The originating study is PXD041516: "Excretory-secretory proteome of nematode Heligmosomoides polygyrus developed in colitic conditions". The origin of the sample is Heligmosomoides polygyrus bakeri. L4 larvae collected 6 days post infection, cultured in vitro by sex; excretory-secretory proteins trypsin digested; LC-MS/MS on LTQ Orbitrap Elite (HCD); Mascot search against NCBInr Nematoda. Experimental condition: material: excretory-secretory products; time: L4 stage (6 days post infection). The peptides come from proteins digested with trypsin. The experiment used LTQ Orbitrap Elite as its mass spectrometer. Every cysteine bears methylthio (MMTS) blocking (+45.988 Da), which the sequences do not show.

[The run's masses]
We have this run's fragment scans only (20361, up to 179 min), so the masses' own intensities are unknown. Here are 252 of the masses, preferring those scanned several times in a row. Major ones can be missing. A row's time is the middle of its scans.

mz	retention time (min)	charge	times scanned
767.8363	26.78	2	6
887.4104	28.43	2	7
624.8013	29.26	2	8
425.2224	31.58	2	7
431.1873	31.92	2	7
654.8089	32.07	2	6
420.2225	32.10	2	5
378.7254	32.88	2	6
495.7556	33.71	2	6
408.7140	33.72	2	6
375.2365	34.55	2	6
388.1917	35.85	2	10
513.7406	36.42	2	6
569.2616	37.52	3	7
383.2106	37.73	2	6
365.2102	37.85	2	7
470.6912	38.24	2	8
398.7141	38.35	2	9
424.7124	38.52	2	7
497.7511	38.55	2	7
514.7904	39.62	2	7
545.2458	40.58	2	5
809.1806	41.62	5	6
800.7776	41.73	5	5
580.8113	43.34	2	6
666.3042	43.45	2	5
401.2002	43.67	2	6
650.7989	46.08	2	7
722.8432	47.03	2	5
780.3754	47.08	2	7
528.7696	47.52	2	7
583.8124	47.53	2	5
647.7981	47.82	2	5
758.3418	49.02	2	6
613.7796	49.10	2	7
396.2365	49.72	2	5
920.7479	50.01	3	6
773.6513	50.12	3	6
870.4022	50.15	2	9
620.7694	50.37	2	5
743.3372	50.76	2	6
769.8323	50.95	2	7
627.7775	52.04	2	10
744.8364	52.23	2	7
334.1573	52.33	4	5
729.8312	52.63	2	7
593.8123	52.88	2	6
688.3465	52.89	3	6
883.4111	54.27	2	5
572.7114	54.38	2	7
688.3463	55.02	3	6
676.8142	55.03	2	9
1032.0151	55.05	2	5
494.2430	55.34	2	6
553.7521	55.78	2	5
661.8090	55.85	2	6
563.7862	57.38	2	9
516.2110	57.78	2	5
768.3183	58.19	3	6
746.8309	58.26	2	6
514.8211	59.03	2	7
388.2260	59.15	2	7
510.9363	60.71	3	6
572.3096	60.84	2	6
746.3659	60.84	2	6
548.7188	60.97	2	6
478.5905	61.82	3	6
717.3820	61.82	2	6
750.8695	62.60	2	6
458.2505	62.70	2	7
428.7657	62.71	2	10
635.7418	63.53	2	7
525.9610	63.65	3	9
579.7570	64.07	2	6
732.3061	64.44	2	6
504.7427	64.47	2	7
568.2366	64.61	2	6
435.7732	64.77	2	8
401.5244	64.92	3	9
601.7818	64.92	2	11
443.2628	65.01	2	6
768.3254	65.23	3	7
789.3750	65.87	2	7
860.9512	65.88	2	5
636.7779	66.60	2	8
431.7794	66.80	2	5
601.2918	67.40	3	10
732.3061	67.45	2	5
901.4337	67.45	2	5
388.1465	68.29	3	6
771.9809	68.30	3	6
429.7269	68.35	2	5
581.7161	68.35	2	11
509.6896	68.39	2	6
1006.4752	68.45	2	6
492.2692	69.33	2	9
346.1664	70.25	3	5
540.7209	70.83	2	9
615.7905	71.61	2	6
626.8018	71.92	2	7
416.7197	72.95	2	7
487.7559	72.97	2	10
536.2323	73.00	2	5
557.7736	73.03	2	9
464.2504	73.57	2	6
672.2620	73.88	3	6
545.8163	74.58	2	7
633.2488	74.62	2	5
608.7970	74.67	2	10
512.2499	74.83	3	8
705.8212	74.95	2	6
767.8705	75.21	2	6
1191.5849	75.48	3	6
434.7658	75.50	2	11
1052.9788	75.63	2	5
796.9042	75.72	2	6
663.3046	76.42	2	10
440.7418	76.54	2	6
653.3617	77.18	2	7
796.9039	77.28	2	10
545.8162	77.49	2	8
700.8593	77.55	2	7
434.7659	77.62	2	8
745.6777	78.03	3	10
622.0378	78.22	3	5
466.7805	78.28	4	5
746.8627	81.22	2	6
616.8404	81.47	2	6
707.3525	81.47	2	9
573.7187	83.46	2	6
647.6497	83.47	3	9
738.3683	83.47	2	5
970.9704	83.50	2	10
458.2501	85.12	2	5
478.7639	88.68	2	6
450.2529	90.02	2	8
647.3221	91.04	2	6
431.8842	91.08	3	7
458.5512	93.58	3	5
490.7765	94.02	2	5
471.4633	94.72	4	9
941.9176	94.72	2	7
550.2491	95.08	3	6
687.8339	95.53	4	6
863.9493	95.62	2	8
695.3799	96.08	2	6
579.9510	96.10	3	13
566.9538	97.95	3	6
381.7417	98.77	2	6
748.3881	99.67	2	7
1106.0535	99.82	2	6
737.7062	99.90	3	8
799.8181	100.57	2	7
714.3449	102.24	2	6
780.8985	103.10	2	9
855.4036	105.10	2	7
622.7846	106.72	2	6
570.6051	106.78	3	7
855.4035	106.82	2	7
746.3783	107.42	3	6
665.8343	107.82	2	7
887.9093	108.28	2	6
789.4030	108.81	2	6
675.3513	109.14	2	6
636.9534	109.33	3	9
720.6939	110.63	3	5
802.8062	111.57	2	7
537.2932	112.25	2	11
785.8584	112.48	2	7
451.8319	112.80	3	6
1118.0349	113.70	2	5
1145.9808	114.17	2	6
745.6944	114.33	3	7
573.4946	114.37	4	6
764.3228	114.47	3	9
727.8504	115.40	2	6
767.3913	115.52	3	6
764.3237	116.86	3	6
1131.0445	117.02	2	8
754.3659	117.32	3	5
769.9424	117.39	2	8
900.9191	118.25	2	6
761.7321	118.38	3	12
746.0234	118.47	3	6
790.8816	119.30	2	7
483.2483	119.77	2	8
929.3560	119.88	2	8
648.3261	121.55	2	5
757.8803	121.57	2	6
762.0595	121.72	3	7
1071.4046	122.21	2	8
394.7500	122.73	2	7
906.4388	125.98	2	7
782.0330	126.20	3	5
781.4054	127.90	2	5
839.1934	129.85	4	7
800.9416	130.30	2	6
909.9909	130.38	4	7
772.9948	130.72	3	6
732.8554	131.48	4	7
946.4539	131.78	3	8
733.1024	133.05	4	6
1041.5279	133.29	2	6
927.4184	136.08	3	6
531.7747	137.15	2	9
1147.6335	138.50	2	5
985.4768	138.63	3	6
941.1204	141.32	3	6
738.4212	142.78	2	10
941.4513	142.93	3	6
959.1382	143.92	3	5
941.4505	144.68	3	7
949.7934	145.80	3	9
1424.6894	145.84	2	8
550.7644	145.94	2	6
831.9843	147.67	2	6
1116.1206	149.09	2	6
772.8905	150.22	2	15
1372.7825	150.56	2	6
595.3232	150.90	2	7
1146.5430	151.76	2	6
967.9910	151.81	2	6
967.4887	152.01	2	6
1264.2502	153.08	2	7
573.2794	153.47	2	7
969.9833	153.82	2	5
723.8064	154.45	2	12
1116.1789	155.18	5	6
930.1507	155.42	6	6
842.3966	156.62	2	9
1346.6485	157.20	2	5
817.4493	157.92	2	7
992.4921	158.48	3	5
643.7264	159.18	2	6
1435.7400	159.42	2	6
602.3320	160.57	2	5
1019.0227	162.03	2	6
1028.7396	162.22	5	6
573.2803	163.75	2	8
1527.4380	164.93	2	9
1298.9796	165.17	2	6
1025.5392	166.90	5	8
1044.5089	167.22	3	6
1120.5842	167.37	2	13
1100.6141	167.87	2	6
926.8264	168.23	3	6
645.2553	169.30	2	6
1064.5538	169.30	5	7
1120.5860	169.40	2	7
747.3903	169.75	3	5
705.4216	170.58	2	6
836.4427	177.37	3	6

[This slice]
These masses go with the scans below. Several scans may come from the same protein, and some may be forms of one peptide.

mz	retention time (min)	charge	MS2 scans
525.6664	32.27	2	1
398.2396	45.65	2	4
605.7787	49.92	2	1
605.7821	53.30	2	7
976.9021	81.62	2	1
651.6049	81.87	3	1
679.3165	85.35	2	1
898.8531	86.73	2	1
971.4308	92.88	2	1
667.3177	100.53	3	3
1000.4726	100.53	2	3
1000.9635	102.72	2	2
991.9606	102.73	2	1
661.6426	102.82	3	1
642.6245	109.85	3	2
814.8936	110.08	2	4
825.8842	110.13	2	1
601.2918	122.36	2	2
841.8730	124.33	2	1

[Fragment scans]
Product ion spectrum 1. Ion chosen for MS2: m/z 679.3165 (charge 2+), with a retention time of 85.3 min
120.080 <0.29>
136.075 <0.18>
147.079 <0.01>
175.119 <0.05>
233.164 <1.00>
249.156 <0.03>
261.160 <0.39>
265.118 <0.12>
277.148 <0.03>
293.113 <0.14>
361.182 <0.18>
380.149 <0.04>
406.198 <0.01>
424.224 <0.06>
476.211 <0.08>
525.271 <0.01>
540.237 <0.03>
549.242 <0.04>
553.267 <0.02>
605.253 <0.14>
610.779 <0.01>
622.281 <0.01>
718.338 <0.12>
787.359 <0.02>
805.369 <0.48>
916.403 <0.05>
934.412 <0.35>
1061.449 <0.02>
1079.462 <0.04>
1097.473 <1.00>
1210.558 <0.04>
Top candidate: FIYESLEDGER (confidence 99%)
Fragment assignments:
1097.473 y9
233.164 a2
805.369 y7
261.160 b2
934.412 y8
120.080 F immonium
136.075 Y immonium
361.182 y3
293.113 int. YE
605.253 y5
718.338 y6
265.118 int. YE-CO
476.211 y4
424.224 b3
175.119 y1
916.403 y8-H2O
1210.558 y10
549.242 y9(2+)
1079.462 y9-H2O
540.237 y9-H2O(2+)
553.267 b4
787.359 y7-H2O
406.198 int. IYE
525.271 a4

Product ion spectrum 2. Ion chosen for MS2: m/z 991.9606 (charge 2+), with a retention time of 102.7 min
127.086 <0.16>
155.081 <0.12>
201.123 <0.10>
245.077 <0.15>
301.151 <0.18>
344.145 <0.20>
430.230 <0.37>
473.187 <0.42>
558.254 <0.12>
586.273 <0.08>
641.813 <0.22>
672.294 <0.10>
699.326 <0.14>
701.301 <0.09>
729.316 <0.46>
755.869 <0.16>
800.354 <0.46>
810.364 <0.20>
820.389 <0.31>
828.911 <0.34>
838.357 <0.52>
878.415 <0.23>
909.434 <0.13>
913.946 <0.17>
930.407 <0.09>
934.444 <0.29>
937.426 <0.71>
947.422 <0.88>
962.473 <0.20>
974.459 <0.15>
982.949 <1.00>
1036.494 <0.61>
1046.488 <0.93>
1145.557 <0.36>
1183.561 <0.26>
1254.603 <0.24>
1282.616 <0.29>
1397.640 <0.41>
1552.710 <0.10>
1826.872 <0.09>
Top candidate: DLDEIDHVVFAGNQEN[Ammonia-loss]GK (confidence 60%); DLDEIDHVVFAGN[Ammonia-loss]QENGK (confidence 5%)
Positional isomers that this scan does not fully resolve.
Fragment assignments for the leading candidate:
982.949 parent-H2O(2+)
1046.488 y10
947.422 y9
937.426 b8
1036.494 b9
838.357 b7
800.354 y8
729.316 y7
473.187 b4
1397.640 y13
1145.557 y11
820.389 y15(2+)
1282.616 y12
934.444 y17(2+)
1183.561 b10
1254.603 b11
641.813 y12(2+)
344.145 b3
810.364 a7
301.151 y3
755.869 y14(2+)
245.077 int. DE
699.326 y13(2+)
909.434 a8
558.254 y5
672.294 y6
201.123 a2
701.301 b6
586.273 b5

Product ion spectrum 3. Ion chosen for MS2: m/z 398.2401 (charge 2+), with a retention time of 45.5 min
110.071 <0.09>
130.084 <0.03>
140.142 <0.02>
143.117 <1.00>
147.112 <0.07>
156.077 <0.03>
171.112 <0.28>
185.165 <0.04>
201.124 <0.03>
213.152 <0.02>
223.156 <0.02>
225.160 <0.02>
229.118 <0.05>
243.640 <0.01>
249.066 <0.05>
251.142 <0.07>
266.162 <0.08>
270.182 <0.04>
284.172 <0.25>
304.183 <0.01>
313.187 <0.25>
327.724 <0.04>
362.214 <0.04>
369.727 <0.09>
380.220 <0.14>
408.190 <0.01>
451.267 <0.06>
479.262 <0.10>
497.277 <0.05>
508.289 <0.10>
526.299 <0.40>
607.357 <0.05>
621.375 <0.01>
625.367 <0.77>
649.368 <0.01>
Top candidate: GLVELHK (confidence 75%)
Fragment assignments:
143.117 a2
625.367 y5
526.299 y4
171.112 b2
284.172 y2
313.187 y5(2+)
508.289 y4-H2O
479.262 int. VELH
110.071 H immonium
369.727 y6(2+)
266.162 y2-H2O
147.112 y1
607.357 y5-H2O
229.118 int. VE
270.182 b3
130.084 y1-NH3
201.124 int. VE-CO
304.183 y5-H2O(2+)
621.375 a6
649.368 b6

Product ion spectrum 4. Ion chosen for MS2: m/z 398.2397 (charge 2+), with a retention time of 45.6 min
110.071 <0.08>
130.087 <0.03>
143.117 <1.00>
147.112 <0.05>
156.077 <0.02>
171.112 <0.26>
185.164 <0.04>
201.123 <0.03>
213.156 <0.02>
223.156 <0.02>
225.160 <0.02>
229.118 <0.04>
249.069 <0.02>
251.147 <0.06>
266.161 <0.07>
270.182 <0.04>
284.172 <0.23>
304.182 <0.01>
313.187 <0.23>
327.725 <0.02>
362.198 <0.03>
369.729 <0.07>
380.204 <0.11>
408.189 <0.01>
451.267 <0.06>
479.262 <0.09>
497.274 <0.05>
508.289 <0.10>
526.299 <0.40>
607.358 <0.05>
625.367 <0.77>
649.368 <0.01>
Top candidate: GLVELHK (confidence 75%)
Fragment assignments:
143.117 a2
625.367 y5
526.299 y4
171.112 b2
284.172 y2
313.187 y5(2+)
508.289 y4-H2O
479.262 int. VELH
110.071 H immonium
266.161 y2-H2O
369.729 y6(2+)
147.112 y1
607.358 y5-H2O
229.118 int. VE
270.182 b3
201.123 int. VE-CO
130.087 y1-NH3
649.368 b6
304.182 y5-H2O(2+)

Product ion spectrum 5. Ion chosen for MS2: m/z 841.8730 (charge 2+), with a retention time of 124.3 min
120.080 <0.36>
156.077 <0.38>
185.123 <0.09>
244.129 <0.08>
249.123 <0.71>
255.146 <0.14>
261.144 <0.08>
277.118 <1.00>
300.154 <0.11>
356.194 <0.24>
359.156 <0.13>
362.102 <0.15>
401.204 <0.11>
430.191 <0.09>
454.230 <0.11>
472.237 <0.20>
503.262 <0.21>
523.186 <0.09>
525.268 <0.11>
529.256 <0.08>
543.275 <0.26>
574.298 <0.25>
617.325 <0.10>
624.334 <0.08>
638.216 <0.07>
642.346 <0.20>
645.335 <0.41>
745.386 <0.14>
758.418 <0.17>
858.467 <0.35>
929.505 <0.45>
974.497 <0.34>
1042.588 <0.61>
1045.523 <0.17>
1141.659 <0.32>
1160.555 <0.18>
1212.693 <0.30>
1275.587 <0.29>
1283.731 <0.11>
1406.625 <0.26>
Top candidate: FEMDDADTIAAFTVH (confidence 99%)
Fragment assignments:
277.118 b2
249.123 a2
645.335 y6
156.077 y1
120.080 F immonium
974.497 y9
1275.587 y12
1406.625 y13
574.298 y5
356.194 y3
503.262 y4
1160.555 y11
1045.523 y10
758.418 y7
362.102 int. MDD
255.146 y2
401.204 int. ADTI
523.186 b4
638.216 b5

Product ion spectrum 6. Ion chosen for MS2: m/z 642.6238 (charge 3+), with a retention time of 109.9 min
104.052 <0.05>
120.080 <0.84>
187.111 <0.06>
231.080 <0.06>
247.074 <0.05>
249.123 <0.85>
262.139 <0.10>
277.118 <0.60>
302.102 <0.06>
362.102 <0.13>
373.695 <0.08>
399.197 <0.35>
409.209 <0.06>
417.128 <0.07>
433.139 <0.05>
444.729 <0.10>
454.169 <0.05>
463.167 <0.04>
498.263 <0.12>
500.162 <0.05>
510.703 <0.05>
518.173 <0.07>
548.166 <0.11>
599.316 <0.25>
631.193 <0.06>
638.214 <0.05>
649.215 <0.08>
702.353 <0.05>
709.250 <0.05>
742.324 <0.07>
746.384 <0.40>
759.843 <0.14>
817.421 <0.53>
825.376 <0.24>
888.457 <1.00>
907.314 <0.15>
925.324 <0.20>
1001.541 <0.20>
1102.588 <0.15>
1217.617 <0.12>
Compared with scan 5, this peptide measures about 243.12 Da heavier. Shared peaks include scan 5's b2 and b5. Shifted by that mass: that scan's y1 to 399.197 (y3 here), y2 to 498.263 (y4 here), y3 to 599.316 (y5 here), y4 to 746.384 (y6 here), y5 to 817.421 (y7 here).
Top candidate: FEMDDADTIAAFTVHDK (confidence 99%)
Fragment assignments:
888.457 y8
249.123 a2
120.080 F immonium
277.118 b2
817.421 y7
746.384 y6
399.197 y3
599.316 y5
825.376 y15(2+)
925.324 b8
1001.541 y9
907.314 b8-H2O
1102.588 y10
362.102 int. MDD
498.263 y4
1217.617 y11
262.139 y2
444.729 y8(2+)
373.695 y6(2+)
417.128 int. DDAD
247.074 int. MD
638.214 b5
433.139 int. MDDA
709.250 b6
104.052 M immonium

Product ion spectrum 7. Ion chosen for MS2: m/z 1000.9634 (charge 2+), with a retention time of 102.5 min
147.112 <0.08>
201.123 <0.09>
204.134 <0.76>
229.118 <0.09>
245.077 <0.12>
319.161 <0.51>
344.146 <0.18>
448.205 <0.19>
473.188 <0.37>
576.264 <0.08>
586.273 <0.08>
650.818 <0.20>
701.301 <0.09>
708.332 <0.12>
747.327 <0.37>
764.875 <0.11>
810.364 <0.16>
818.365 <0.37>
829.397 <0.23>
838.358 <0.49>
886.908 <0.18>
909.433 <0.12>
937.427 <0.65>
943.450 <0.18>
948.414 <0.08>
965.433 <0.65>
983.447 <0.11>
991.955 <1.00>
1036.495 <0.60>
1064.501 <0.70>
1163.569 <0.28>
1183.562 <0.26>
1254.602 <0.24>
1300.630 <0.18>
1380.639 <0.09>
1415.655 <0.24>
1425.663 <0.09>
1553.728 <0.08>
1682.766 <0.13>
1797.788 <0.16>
Top candidate: DLDEIDHVVFAGNQEN[Deamidated]GK (confidence 99%)
Fragment assignments:
991.955 parent-H2O(2+)
204.134 y2
1064.501 y10
937.427 b8
965.433 y9
1036.495 b9
319.161 y3
838.358 b7
818.365 y8
473.188 b4
747.327 y7
1163.569 y11
1183.562 b10
1415.655 y13
1254.602 b11
829.397 y15(2+)
650.818 y12(2+)
448.205 y4
1300.630 y12
943.450 y17(2+)
886.908 y16(2+)
344.146 b3
1797.788 b16
810.364 a7
1682.766 b15
708.332 y13(2+)
245.077 int. DE
909.433 a8
764.875 y14(2+)
701.301 b6
229.118 b2
1425.663 b13
201.123 a2
586.273 b5
576.264 y5
1553.728 b14
147.112 y1
948.414 y9-NH3

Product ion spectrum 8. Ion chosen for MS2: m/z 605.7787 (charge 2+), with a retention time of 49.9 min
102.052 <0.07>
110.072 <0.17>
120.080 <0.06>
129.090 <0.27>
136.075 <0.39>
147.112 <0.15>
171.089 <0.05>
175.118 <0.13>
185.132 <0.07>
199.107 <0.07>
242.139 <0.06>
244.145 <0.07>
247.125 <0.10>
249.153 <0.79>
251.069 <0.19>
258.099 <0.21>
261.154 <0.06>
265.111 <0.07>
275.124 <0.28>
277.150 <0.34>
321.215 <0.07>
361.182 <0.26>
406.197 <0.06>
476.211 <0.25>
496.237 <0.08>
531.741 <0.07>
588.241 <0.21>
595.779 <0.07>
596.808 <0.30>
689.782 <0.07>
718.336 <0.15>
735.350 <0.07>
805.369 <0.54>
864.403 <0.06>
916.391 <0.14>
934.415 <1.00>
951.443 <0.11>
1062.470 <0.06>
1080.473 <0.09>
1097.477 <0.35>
Relative to scan 1, this peptide measures about 147.08 Da lighter. The peaks in common include that scan's y1, y3, y4, y6, y7, y8 and y9. Shifted by that mass: scan 1's b3 to 277.150 (b2 here), b4 to 406.197 (b3 here).
Top candidate: IYESLEDGER (confidence 90%)
Fragment assignments:
934.415 y8
805.369 y7
136.075 Y immonium
1097.477 y9
277.150 b2
361.182 y3
476.211 y4
718.336 y6
916.391 y8-H2O
175.118 y1
735.350 b6
406.197 b3

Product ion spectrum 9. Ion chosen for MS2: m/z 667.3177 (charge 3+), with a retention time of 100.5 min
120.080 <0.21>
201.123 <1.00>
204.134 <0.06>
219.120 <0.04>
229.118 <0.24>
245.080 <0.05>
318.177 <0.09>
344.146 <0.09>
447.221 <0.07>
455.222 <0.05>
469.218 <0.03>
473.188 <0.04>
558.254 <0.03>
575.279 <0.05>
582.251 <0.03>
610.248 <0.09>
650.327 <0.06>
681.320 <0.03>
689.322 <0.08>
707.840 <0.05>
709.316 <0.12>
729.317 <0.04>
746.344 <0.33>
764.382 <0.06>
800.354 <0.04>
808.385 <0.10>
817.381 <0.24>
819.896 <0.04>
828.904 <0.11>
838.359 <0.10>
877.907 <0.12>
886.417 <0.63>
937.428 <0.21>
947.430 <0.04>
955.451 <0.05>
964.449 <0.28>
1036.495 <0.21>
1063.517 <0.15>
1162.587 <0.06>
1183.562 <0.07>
Against scan 7, this peptide measures about 0.98 Da lighter. Recurring here: scan 7's b2, b3, b4, b7, b8, b9, b10 and y2. Shifted by that mass: that scan's y3 to 318.177, y4 to 447.221, y5 to 575.279, y7 to 746.344, y8 to 817.381.
Top candidate: DLDEIDHVVFAGNQENGK (confidence 99%)
Fragment assignments:
201.123 a2
886.417 y16(2+)
746.344 y7
964.449 y9
817.381 y8
229.118 b2
937.428 b8
1036.495 b9
120.080 F immonium
1063.517 y10
877.907 y16-NH3(2+)
828.904 y15(2+)
838.359 b7
344.146 b3
318.177 y3
689.322 y6
447.221 y4
1183.562 b10
764.382 y14(2+)
650.327 y12(2+)
204.134 y2
1162.587 y11
575.279 y5
707.840 y13(2+)
729.317 y7-NH3
947.430 y9-NH3
819.896 y15-H2O(2+)
473.188 b4
800.354 y8-NH3
469.218 b8(2+)
558.254 y5-NH3

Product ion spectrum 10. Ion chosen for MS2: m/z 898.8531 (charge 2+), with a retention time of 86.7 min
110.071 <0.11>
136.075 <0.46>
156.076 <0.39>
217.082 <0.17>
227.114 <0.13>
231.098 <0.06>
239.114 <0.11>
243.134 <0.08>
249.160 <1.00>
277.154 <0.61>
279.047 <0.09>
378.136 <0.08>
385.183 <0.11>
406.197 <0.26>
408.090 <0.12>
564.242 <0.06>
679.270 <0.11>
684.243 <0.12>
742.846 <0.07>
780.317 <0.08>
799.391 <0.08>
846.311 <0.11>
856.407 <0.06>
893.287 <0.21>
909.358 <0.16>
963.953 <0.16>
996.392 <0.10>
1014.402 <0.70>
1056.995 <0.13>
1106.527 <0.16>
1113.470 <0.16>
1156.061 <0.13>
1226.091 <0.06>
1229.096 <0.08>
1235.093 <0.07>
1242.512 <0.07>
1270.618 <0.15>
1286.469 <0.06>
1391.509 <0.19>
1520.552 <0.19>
Top candidate: YLECEVPAHEEDTES (confidence 90%)
Fragment assignments:
249.160 a2
1014.402 y9
277.154 b2
136.075 Y immonium
406.197 b3
1520.552 y13
1391.509 y12
217.082 y2-H2O
1113.470 y10
408.090 int. ECE
684.243 b5
110.071 H immonium
679.270 int. PAHEED
846.311 y7
996.392 y9-H2O
279.047 int. EC
243.134 int. LE
1242.512 y11
564.242 int. PAHEE
231.098 int. TE

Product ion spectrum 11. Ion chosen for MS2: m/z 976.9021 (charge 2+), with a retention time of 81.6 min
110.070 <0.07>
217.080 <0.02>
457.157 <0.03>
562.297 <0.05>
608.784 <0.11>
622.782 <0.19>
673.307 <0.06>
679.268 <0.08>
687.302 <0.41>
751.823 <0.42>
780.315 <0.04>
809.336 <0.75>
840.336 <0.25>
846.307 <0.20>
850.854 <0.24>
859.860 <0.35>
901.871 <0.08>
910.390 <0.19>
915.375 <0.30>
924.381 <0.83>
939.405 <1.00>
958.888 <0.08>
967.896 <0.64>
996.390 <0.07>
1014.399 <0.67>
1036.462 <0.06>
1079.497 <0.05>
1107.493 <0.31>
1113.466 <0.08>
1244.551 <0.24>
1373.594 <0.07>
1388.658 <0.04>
Relative to scan 10, this peptide measures about 156.10 Da heavier. Recurring here: that scan's y7, y9 and y10. Shifted by that mass: scan 10's b3 to 562.297 (b4 here), b5 to 840.336 (b6 here).
Top candidate: RYLECEVPAHEEDTES (confidence 99%)
Fragment assignments:
939.405 b7
924.381 b15(2+)
809.336 b13(2+)
1014.399 y9
967.896 parent-H2O(2+)
751.823 b12(2+)
687.302 b11(2+)
859.860 b14(2+)
1107.493 b9
915.375 b15-H2O(2+)
840.336 b6
850.854 b14-H2O(2+)
1244.551 b10
846.307 y7
622.782 b10(2+)
679.268 int. PAHEED
1113.466 y10
996.390 y9-H2O
1373.594 b11
110.070 H immonium
1036.462 b8
562.297 b4
1079.497 a9
217.080 y2-H2O

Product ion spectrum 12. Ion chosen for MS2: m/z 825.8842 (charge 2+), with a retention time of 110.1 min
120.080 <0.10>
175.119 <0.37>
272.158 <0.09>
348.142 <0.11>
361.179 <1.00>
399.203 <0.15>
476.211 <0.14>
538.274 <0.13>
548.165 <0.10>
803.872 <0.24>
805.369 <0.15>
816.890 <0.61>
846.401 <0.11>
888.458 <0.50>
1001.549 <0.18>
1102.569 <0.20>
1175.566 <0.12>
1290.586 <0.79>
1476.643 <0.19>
Top candidate: AVTFIYESLEDGER with a sodium ion in place of a proton (+21.982 Da) (unlocalised) (confidence 40%)
Fragment assignments:
361.179 y3
1290.586 b11
816.890 parent-H2O(2+)
175.119 y1
1476.643 b13
805.369 y7
476.211 y4
1175.566 b10
846.401 b7
120.080 F immonium
272.158 b3

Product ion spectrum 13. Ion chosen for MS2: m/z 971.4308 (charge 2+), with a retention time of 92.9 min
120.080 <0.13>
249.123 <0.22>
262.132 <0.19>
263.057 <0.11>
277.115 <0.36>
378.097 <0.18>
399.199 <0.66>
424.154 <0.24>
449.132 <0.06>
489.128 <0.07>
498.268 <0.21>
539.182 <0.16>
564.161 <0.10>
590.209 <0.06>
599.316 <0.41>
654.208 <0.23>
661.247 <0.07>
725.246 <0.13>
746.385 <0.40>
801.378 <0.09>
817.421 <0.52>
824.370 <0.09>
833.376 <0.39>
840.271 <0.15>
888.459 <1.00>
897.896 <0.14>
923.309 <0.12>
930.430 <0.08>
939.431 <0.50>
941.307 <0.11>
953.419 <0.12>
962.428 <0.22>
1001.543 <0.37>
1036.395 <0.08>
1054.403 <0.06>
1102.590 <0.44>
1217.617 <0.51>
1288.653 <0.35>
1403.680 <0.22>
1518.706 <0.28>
Compared with scan 6, this peptide measures about 16.00 Da heavier. The peaks in common include that scan's y4, y5, y6, y7, y8, y9, y10 and y11. Moved by the same mass, divided by the ion's charge: scan 6's b5 to 654.208, b6 to 725.246, y15(2+) to 833.376.
Top candidate: FEM[Oxidation]DDADTIAAFTVHDK (confidence 99%)
Fragment assignments:
888.459 y8
399.199 y3
817.421 y7
1217.617 y11
939.431 parent-CH4SO(2+)
1102.590 y10
599.316 y5
746.385 y6
833.376 y15(2+)
1001.543 y9
1288.653 y12
1518.706 y14
424.154 b3
654.208 b5
962.428 parent-H2O(2+)
249.123 a2
1403.680 y13
498.268 y4
378.097 int. M[Oxidation]DD
539.182 b4
840.271 b7
897.896 y16(2+)
725.246 b6
120.080 F immonium
923.309 b8-H2O
801.378 y15-CH4SO(2+)
824.370 y15-H2O(2+)
1036.395 b9-H2O
661.247 b6-CH4SO
1054.403 b9
449.132 int. M[Oxidation]DDA
590.209 b5-CH4SO

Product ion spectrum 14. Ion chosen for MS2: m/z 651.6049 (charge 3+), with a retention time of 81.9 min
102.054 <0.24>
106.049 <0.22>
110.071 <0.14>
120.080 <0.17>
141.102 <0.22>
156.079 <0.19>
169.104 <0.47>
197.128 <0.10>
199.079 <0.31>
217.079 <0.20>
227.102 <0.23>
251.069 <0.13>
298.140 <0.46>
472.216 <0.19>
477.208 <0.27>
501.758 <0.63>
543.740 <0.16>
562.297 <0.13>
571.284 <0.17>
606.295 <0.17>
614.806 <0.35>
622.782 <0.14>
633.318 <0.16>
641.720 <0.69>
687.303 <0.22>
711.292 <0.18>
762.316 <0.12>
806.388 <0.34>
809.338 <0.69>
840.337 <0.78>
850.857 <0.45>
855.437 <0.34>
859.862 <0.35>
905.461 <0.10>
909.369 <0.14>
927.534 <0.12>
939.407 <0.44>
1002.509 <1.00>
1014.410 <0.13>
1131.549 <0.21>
Same neutral mass as scan 11, at another charge and at about the same time. The peaks in common include scan 11's b4, b6, b7, b10(2+), b11(2+), b13(2+), b14(2+) and y9.
Top candidate: RYLECEVPAHEEDTES (confidence 99%)
Fragment assignments:
840.337 b6
809.338 b13(2+)
850.857 b14-H2O(2+)
939.407 b7
859.862 b14(2+)
102.054 E immonium
106.049 y1
687.303 b11(2+)
711.292 b5
110.071 H immonium
622.782 b10(2+)
562.297 b4
1014.410 y9

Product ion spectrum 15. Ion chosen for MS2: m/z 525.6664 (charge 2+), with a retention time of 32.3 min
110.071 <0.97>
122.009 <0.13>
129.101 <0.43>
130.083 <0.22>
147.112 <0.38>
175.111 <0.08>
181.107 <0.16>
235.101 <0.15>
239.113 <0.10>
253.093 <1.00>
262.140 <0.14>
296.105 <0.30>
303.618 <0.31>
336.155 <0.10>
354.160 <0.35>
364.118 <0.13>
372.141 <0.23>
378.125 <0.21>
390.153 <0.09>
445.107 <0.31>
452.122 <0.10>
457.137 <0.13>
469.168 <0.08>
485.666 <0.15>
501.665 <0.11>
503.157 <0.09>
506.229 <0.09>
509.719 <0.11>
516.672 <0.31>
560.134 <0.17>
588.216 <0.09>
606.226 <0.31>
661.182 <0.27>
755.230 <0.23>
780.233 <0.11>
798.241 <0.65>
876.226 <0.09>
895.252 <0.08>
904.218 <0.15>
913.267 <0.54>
Top candidate: HDHTDCCK (confidence 99%)
Fragment assignments:
253.093 b2
110.071 H immonium
798.241 y6
913.267 y7
129.101 y1-H2O
147.112 y1
606.226 b5
445.107 y3
303.618 b5(2+)
661.182 y5
372.141 b3-H2O
755.230 b6
560.134 y4
904.218 b7
457.137 y7(2+)
780.233 y6-H2O
239.113 int. HT
588.216 b5-H2O
390.153 b3
876.226 a7
469.168 int. DHTD
895.252 y7-H2O

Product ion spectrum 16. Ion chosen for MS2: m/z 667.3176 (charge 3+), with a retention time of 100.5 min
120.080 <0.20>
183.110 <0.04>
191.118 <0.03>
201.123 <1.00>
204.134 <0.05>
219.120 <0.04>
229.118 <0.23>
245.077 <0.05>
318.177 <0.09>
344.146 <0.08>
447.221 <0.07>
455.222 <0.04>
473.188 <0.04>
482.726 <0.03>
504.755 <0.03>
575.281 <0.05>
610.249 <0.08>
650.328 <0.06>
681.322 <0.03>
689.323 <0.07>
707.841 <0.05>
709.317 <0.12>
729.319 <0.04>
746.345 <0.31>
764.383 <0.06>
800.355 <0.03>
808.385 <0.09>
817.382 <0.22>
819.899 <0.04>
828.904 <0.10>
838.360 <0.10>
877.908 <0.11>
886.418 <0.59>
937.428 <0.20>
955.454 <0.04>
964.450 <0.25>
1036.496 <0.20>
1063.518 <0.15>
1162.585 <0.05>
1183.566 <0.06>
Same precursor as scan 9 and at about the same time. The peaks in common include that scan's y9, y10, y11, y12(2+), y13(2+), y14(2+), y15(2+) and y16(2+).
Top candidate: DLDEIDHVVFAGNQENGK (confidence 99%)
Fragment assignments:
201.123 a2
886.418 y16(2+)
746.345 y7
964.450 y9
229.118 b2
817.382 y8
120.080 F immonium
1036.496 b9
937.428 b8
1063.518 y10
877.908 y16-NH3(2+)
828.904 y15(2+)
838.360 b7
318.177 y3
344.146 b3
689.323 y6
447.221 y4
1183.566 b10
650.328 y12(2+)
764.383 y14(2+)
204.134 y2
245.077 int. DE
1162.585 y11
707.841 y13(2+)
575.281 y5
819.899 y15-H2O(2+)
729.319 y7-NH3
473.188 b4
800.355 y8-NH3
482.726 y9(2+)

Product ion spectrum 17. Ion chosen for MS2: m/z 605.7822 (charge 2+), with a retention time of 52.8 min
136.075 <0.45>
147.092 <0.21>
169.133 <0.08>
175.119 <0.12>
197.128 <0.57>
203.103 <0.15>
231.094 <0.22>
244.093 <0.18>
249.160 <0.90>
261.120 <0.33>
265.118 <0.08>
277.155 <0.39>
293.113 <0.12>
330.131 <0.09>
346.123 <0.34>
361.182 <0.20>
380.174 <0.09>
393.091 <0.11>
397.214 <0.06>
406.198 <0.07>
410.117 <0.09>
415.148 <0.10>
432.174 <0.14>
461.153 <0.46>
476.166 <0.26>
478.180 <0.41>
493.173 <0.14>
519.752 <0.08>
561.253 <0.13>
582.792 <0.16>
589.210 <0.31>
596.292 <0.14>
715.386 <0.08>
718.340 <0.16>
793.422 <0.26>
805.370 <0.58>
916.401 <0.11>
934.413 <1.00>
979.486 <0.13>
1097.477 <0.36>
Same precursor as scan 8, but 3 min later. The peaks in common include scan 8's b2, b3, y1, y3, y6, y7, y8 and y9.
Top candidate: IYESLEDGER (confidence 99%)
Fragment assignments:
934.413 y8
249.160 a2
805.370 y7
136.075 Y immonium
277.155 b2
1097.477 y9
361.182 y3
718.340 y6
175.119 y1
293.113 int. YE
916.401 y8-H2O
265.118 int. YE-CO
406.198 b3

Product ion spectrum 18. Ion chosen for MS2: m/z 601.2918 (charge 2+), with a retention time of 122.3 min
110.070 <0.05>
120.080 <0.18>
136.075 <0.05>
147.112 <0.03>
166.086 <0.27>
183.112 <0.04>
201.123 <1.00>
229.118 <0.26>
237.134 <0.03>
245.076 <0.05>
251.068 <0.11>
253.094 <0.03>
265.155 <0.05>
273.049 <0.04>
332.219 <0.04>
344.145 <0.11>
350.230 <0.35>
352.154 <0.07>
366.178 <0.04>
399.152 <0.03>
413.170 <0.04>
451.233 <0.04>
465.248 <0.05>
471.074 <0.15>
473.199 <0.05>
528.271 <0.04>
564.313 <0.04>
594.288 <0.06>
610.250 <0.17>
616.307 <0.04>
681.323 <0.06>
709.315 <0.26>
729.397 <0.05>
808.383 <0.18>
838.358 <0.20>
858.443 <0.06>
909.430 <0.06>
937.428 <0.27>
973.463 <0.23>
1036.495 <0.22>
Against scan 16, this peptide measures about 798.36 Da lighter. Recurring here: that scan's b2, b3, b7, b8 and b9. Shifted by that mass: that scan's y9 to 166.086 (y1 here), y10 to 265.155 (y2 here).
Top candidate: DLDEIDHVVF (confidence 99%)
Fragment assignments:
201.123 a2
166.086 y1
937.428 b8
229.118 b2
973.463 y8
1036.495 b9
838.358 b7
120.080 F immonium
344.145 b3
858.443 y7
909.430 a8
265.155 y2
465.248 int. IDHV
729.397 y6
110.070 H immonium
245.076 int. DE
616.307 y5
366.178 int. IDH
451.233 int. DHVV
253.094 int. DH
237.134 int. HV

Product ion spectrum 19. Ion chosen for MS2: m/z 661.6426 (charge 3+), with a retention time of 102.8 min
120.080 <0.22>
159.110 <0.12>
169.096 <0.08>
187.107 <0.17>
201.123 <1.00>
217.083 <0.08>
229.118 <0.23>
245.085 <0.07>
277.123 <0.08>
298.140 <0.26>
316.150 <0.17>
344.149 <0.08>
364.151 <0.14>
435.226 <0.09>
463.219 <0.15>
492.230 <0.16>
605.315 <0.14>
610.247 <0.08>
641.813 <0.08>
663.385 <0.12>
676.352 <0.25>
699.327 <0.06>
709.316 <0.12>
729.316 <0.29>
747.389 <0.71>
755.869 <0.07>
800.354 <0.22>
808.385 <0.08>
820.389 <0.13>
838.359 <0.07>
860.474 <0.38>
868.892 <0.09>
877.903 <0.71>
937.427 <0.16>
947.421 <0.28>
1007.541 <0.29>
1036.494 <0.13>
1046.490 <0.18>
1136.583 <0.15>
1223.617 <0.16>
Top candidate: DLDEIDHVVFAGNQEN[Ammonia-loss]GK (confidence 25%); DLDEIDHVVFAGN[Ammonia-loss]QENGK (confidence 25%); DLDEIDHVVFAGNQ[Ammonia-loss]ENGK (confidence 10%)
Positional isomers that this scan does not fully resolve.
Fragment assignments for the leading candidate:
201.123 a2
877.903 y16(2+)
729.316 y7
947.421 y9
229.118 b2
800.354 y8
120.080 F immonium
1046.490 y10
187.107 y2-NH3
316.150 a3
937.427 b8
820.389 y15(2+)
1036.494 b9
868.892 y16-H2O(2+)
641.813 y12(2+)
344.149 b3
838.359 b7
755.869 y14(2+)
699.327 y13(2+)

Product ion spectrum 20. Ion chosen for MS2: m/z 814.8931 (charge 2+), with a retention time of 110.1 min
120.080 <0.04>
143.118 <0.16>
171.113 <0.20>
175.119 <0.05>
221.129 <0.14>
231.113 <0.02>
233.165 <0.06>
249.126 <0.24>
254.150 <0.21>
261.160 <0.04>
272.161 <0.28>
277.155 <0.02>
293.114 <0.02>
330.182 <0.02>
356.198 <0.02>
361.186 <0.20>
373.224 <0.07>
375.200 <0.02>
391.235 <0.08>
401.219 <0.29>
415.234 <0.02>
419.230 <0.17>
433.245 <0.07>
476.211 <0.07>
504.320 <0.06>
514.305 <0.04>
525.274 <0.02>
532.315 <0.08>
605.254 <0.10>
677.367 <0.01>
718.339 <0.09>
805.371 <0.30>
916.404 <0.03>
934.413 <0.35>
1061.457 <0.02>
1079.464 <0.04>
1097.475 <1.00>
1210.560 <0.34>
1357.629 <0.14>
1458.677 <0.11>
Compared with scan 1, this peptide measures about 271.15 Da heavier. Shared peaks include that scan's y3, y4, y5, y6, y7, y8, y9 and y10. Shifted by that mass: that scan's b2 to 532.315 (b5 here).
Top candidate: AVTFIYESLEDGER (confidence 99%)
Fragment assignments:
1097.475 y9
934.413 y8
1210.560 y10
805.371 y7
401.219 b4-H2O
272.161 b3
254.150 b3-H2O
361.186 y3
171.113 b2
419.230 b4
143.118 a2
1357.629 y11
1458.677 y12
605.254 y5
718.339 y6
391.235 a4
532.315 b5
476.211 y4
233.165 int. FI-CO
504.320 a5
175.119 y1
120.080 F immonium
261.160 int. FI
1079.464 y9-H2O
514.305 b5-H2O
916.404 y8-H2O
277.155 int. IY
293.114 int. YE
525.274 int. TFIY
677.367 b6-H2O

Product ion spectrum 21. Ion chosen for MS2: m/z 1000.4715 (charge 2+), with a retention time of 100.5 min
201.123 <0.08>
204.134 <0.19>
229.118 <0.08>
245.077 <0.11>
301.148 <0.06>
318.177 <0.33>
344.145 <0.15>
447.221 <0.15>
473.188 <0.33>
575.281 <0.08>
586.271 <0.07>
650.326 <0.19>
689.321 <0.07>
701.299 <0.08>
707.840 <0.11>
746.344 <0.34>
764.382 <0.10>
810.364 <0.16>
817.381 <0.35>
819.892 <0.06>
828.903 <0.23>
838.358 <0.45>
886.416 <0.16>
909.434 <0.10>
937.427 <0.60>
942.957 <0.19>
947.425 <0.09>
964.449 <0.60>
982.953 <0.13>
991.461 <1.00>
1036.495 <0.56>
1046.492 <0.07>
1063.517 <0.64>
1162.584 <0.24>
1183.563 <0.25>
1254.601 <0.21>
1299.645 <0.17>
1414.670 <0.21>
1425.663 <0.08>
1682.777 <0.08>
The same neutral mass as scan 16, at another charge and at about the same time. Shared peaks include that scan's y9, y10, y11, y12(2+), y13(2+), y14(2+), y15(2+) and y16(2+).
Top candidate: DLDEIDHVVFAGNQENGK (confidence 99%)
Fragment assignments:
991.461 parent-H2O(2+)
1063.517 y10
937.427 b8
964.449 y9
1036.495 b9
838.358 b7
817.381 y8
746.344 y7
473.188 b4
318.177 y3
1183.563 b10
1162.584 y11
828.903 y15(2+)
1254.601 b11
1414.670 y13
204.134 y2
650.326 y12(2+)
942.957 y17(2+)
1299.645 y12
886.416 y16(2+)
810.364 a7
344.145 b3
447.221 y4
707.840 y13(2+)
245.077 int. DE
909.434 a8
764.382 y14(2+)
947.425 y9-NH3
701.299 b6
1425.663 b13
229.118 b2
575.281 y5
1682.777 b15
201.123 a2
586.271 b5
689.321 y6
1046.492 y10-NH3
819.892 y15-H2O(2+)
301.148 y3-NH3

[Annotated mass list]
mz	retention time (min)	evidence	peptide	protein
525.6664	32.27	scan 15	HDHTDCCK	DB domain-containing protein (A0A183FSN8)
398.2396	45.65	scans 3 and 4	GLVELHK (uncertain)	Oncosphere protein (A0A183F2E3), if the peptide is right
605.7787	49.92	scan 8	IYESLEDGER	Oncosphere protein (A0A183F2E3)
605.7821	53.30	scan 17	IYESLEDGER	Oncosphere protein (A0A183F2E3)
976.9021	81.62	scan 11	RYLECEVPAHEEDTES	Oncosphere protein (A0A183F2E3)
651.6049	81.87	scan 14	RYLECEVPAHEEDTES	Oncosphere protein (A0A183F2E3)
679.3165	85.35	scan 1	FIYESLEDGER	Oncosphere protein (A0A183F2E3)
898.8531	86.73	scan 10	YLECEVPAHEEDTES	Oncosphere protein (A0A183F2E3)
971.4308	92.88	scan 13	FEM[Oxidation]DDADTIAAFTVHDK	Oncosphere protein (A0A183F2E3)
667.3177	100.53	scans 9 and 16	DLDEIDHVVFAGNQENGK	Oncosphere protein (A0A183F2E3)
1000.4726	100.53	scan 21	DLDEIDHVVFAGNQENGK	Oncosphere protein (A0A183F2E3)
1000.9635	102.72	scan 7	DLDEIDHVVFAGNQEN[Deamidated]GK	Oncosphere protein (A0A183F2E3)
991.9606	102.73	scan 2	DLDEIDHVVFAGNQEN[Ammonia-loss]GK (uncertain)	Oncosphere protein (A0A183F2E3), if the peptide is right
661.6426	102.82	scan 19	DLDEIDHVVFAGNQEN[Ammonia-loss]GK (only a guess)	Oncosphere protein (A0A183F2E3), if the peptide is right
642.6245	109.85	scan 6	FEMDDADTIAAFTVHDK	Oncosphere protein (A0A183F2E3)
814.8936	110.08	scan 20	AVTFIYESLEDGER	Oncosphere protein (A0A183F2E3)
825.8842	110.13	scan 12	AVTFIYESLEDGER with a sodium ion in place of a proton (+21.982 Da) (unlocalised) (only a guess)	Oncosphere protein (A0A183F2E3), if the peptide is right
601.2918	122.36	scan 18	DLDEIDHVVF	Oncosphere protein (A0A183F2E3)
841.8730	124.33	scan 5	FEMDDADTIAAFTVH	Oncosphere protein (A0A183F2E3)

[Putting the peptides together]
- Scans 1, 5, 6, 7, 8, 9, 10, 11, 13, 14, 16, 17, 18, 20 and 21: 9 peptides of Oncosphere protein (HPBE_LOCUS290, A0A183F2E3). These scans cover residues 52-100 and 113-128 of its 128 residues. Scans 2, 3, 4, 12 and 19 may belong here too.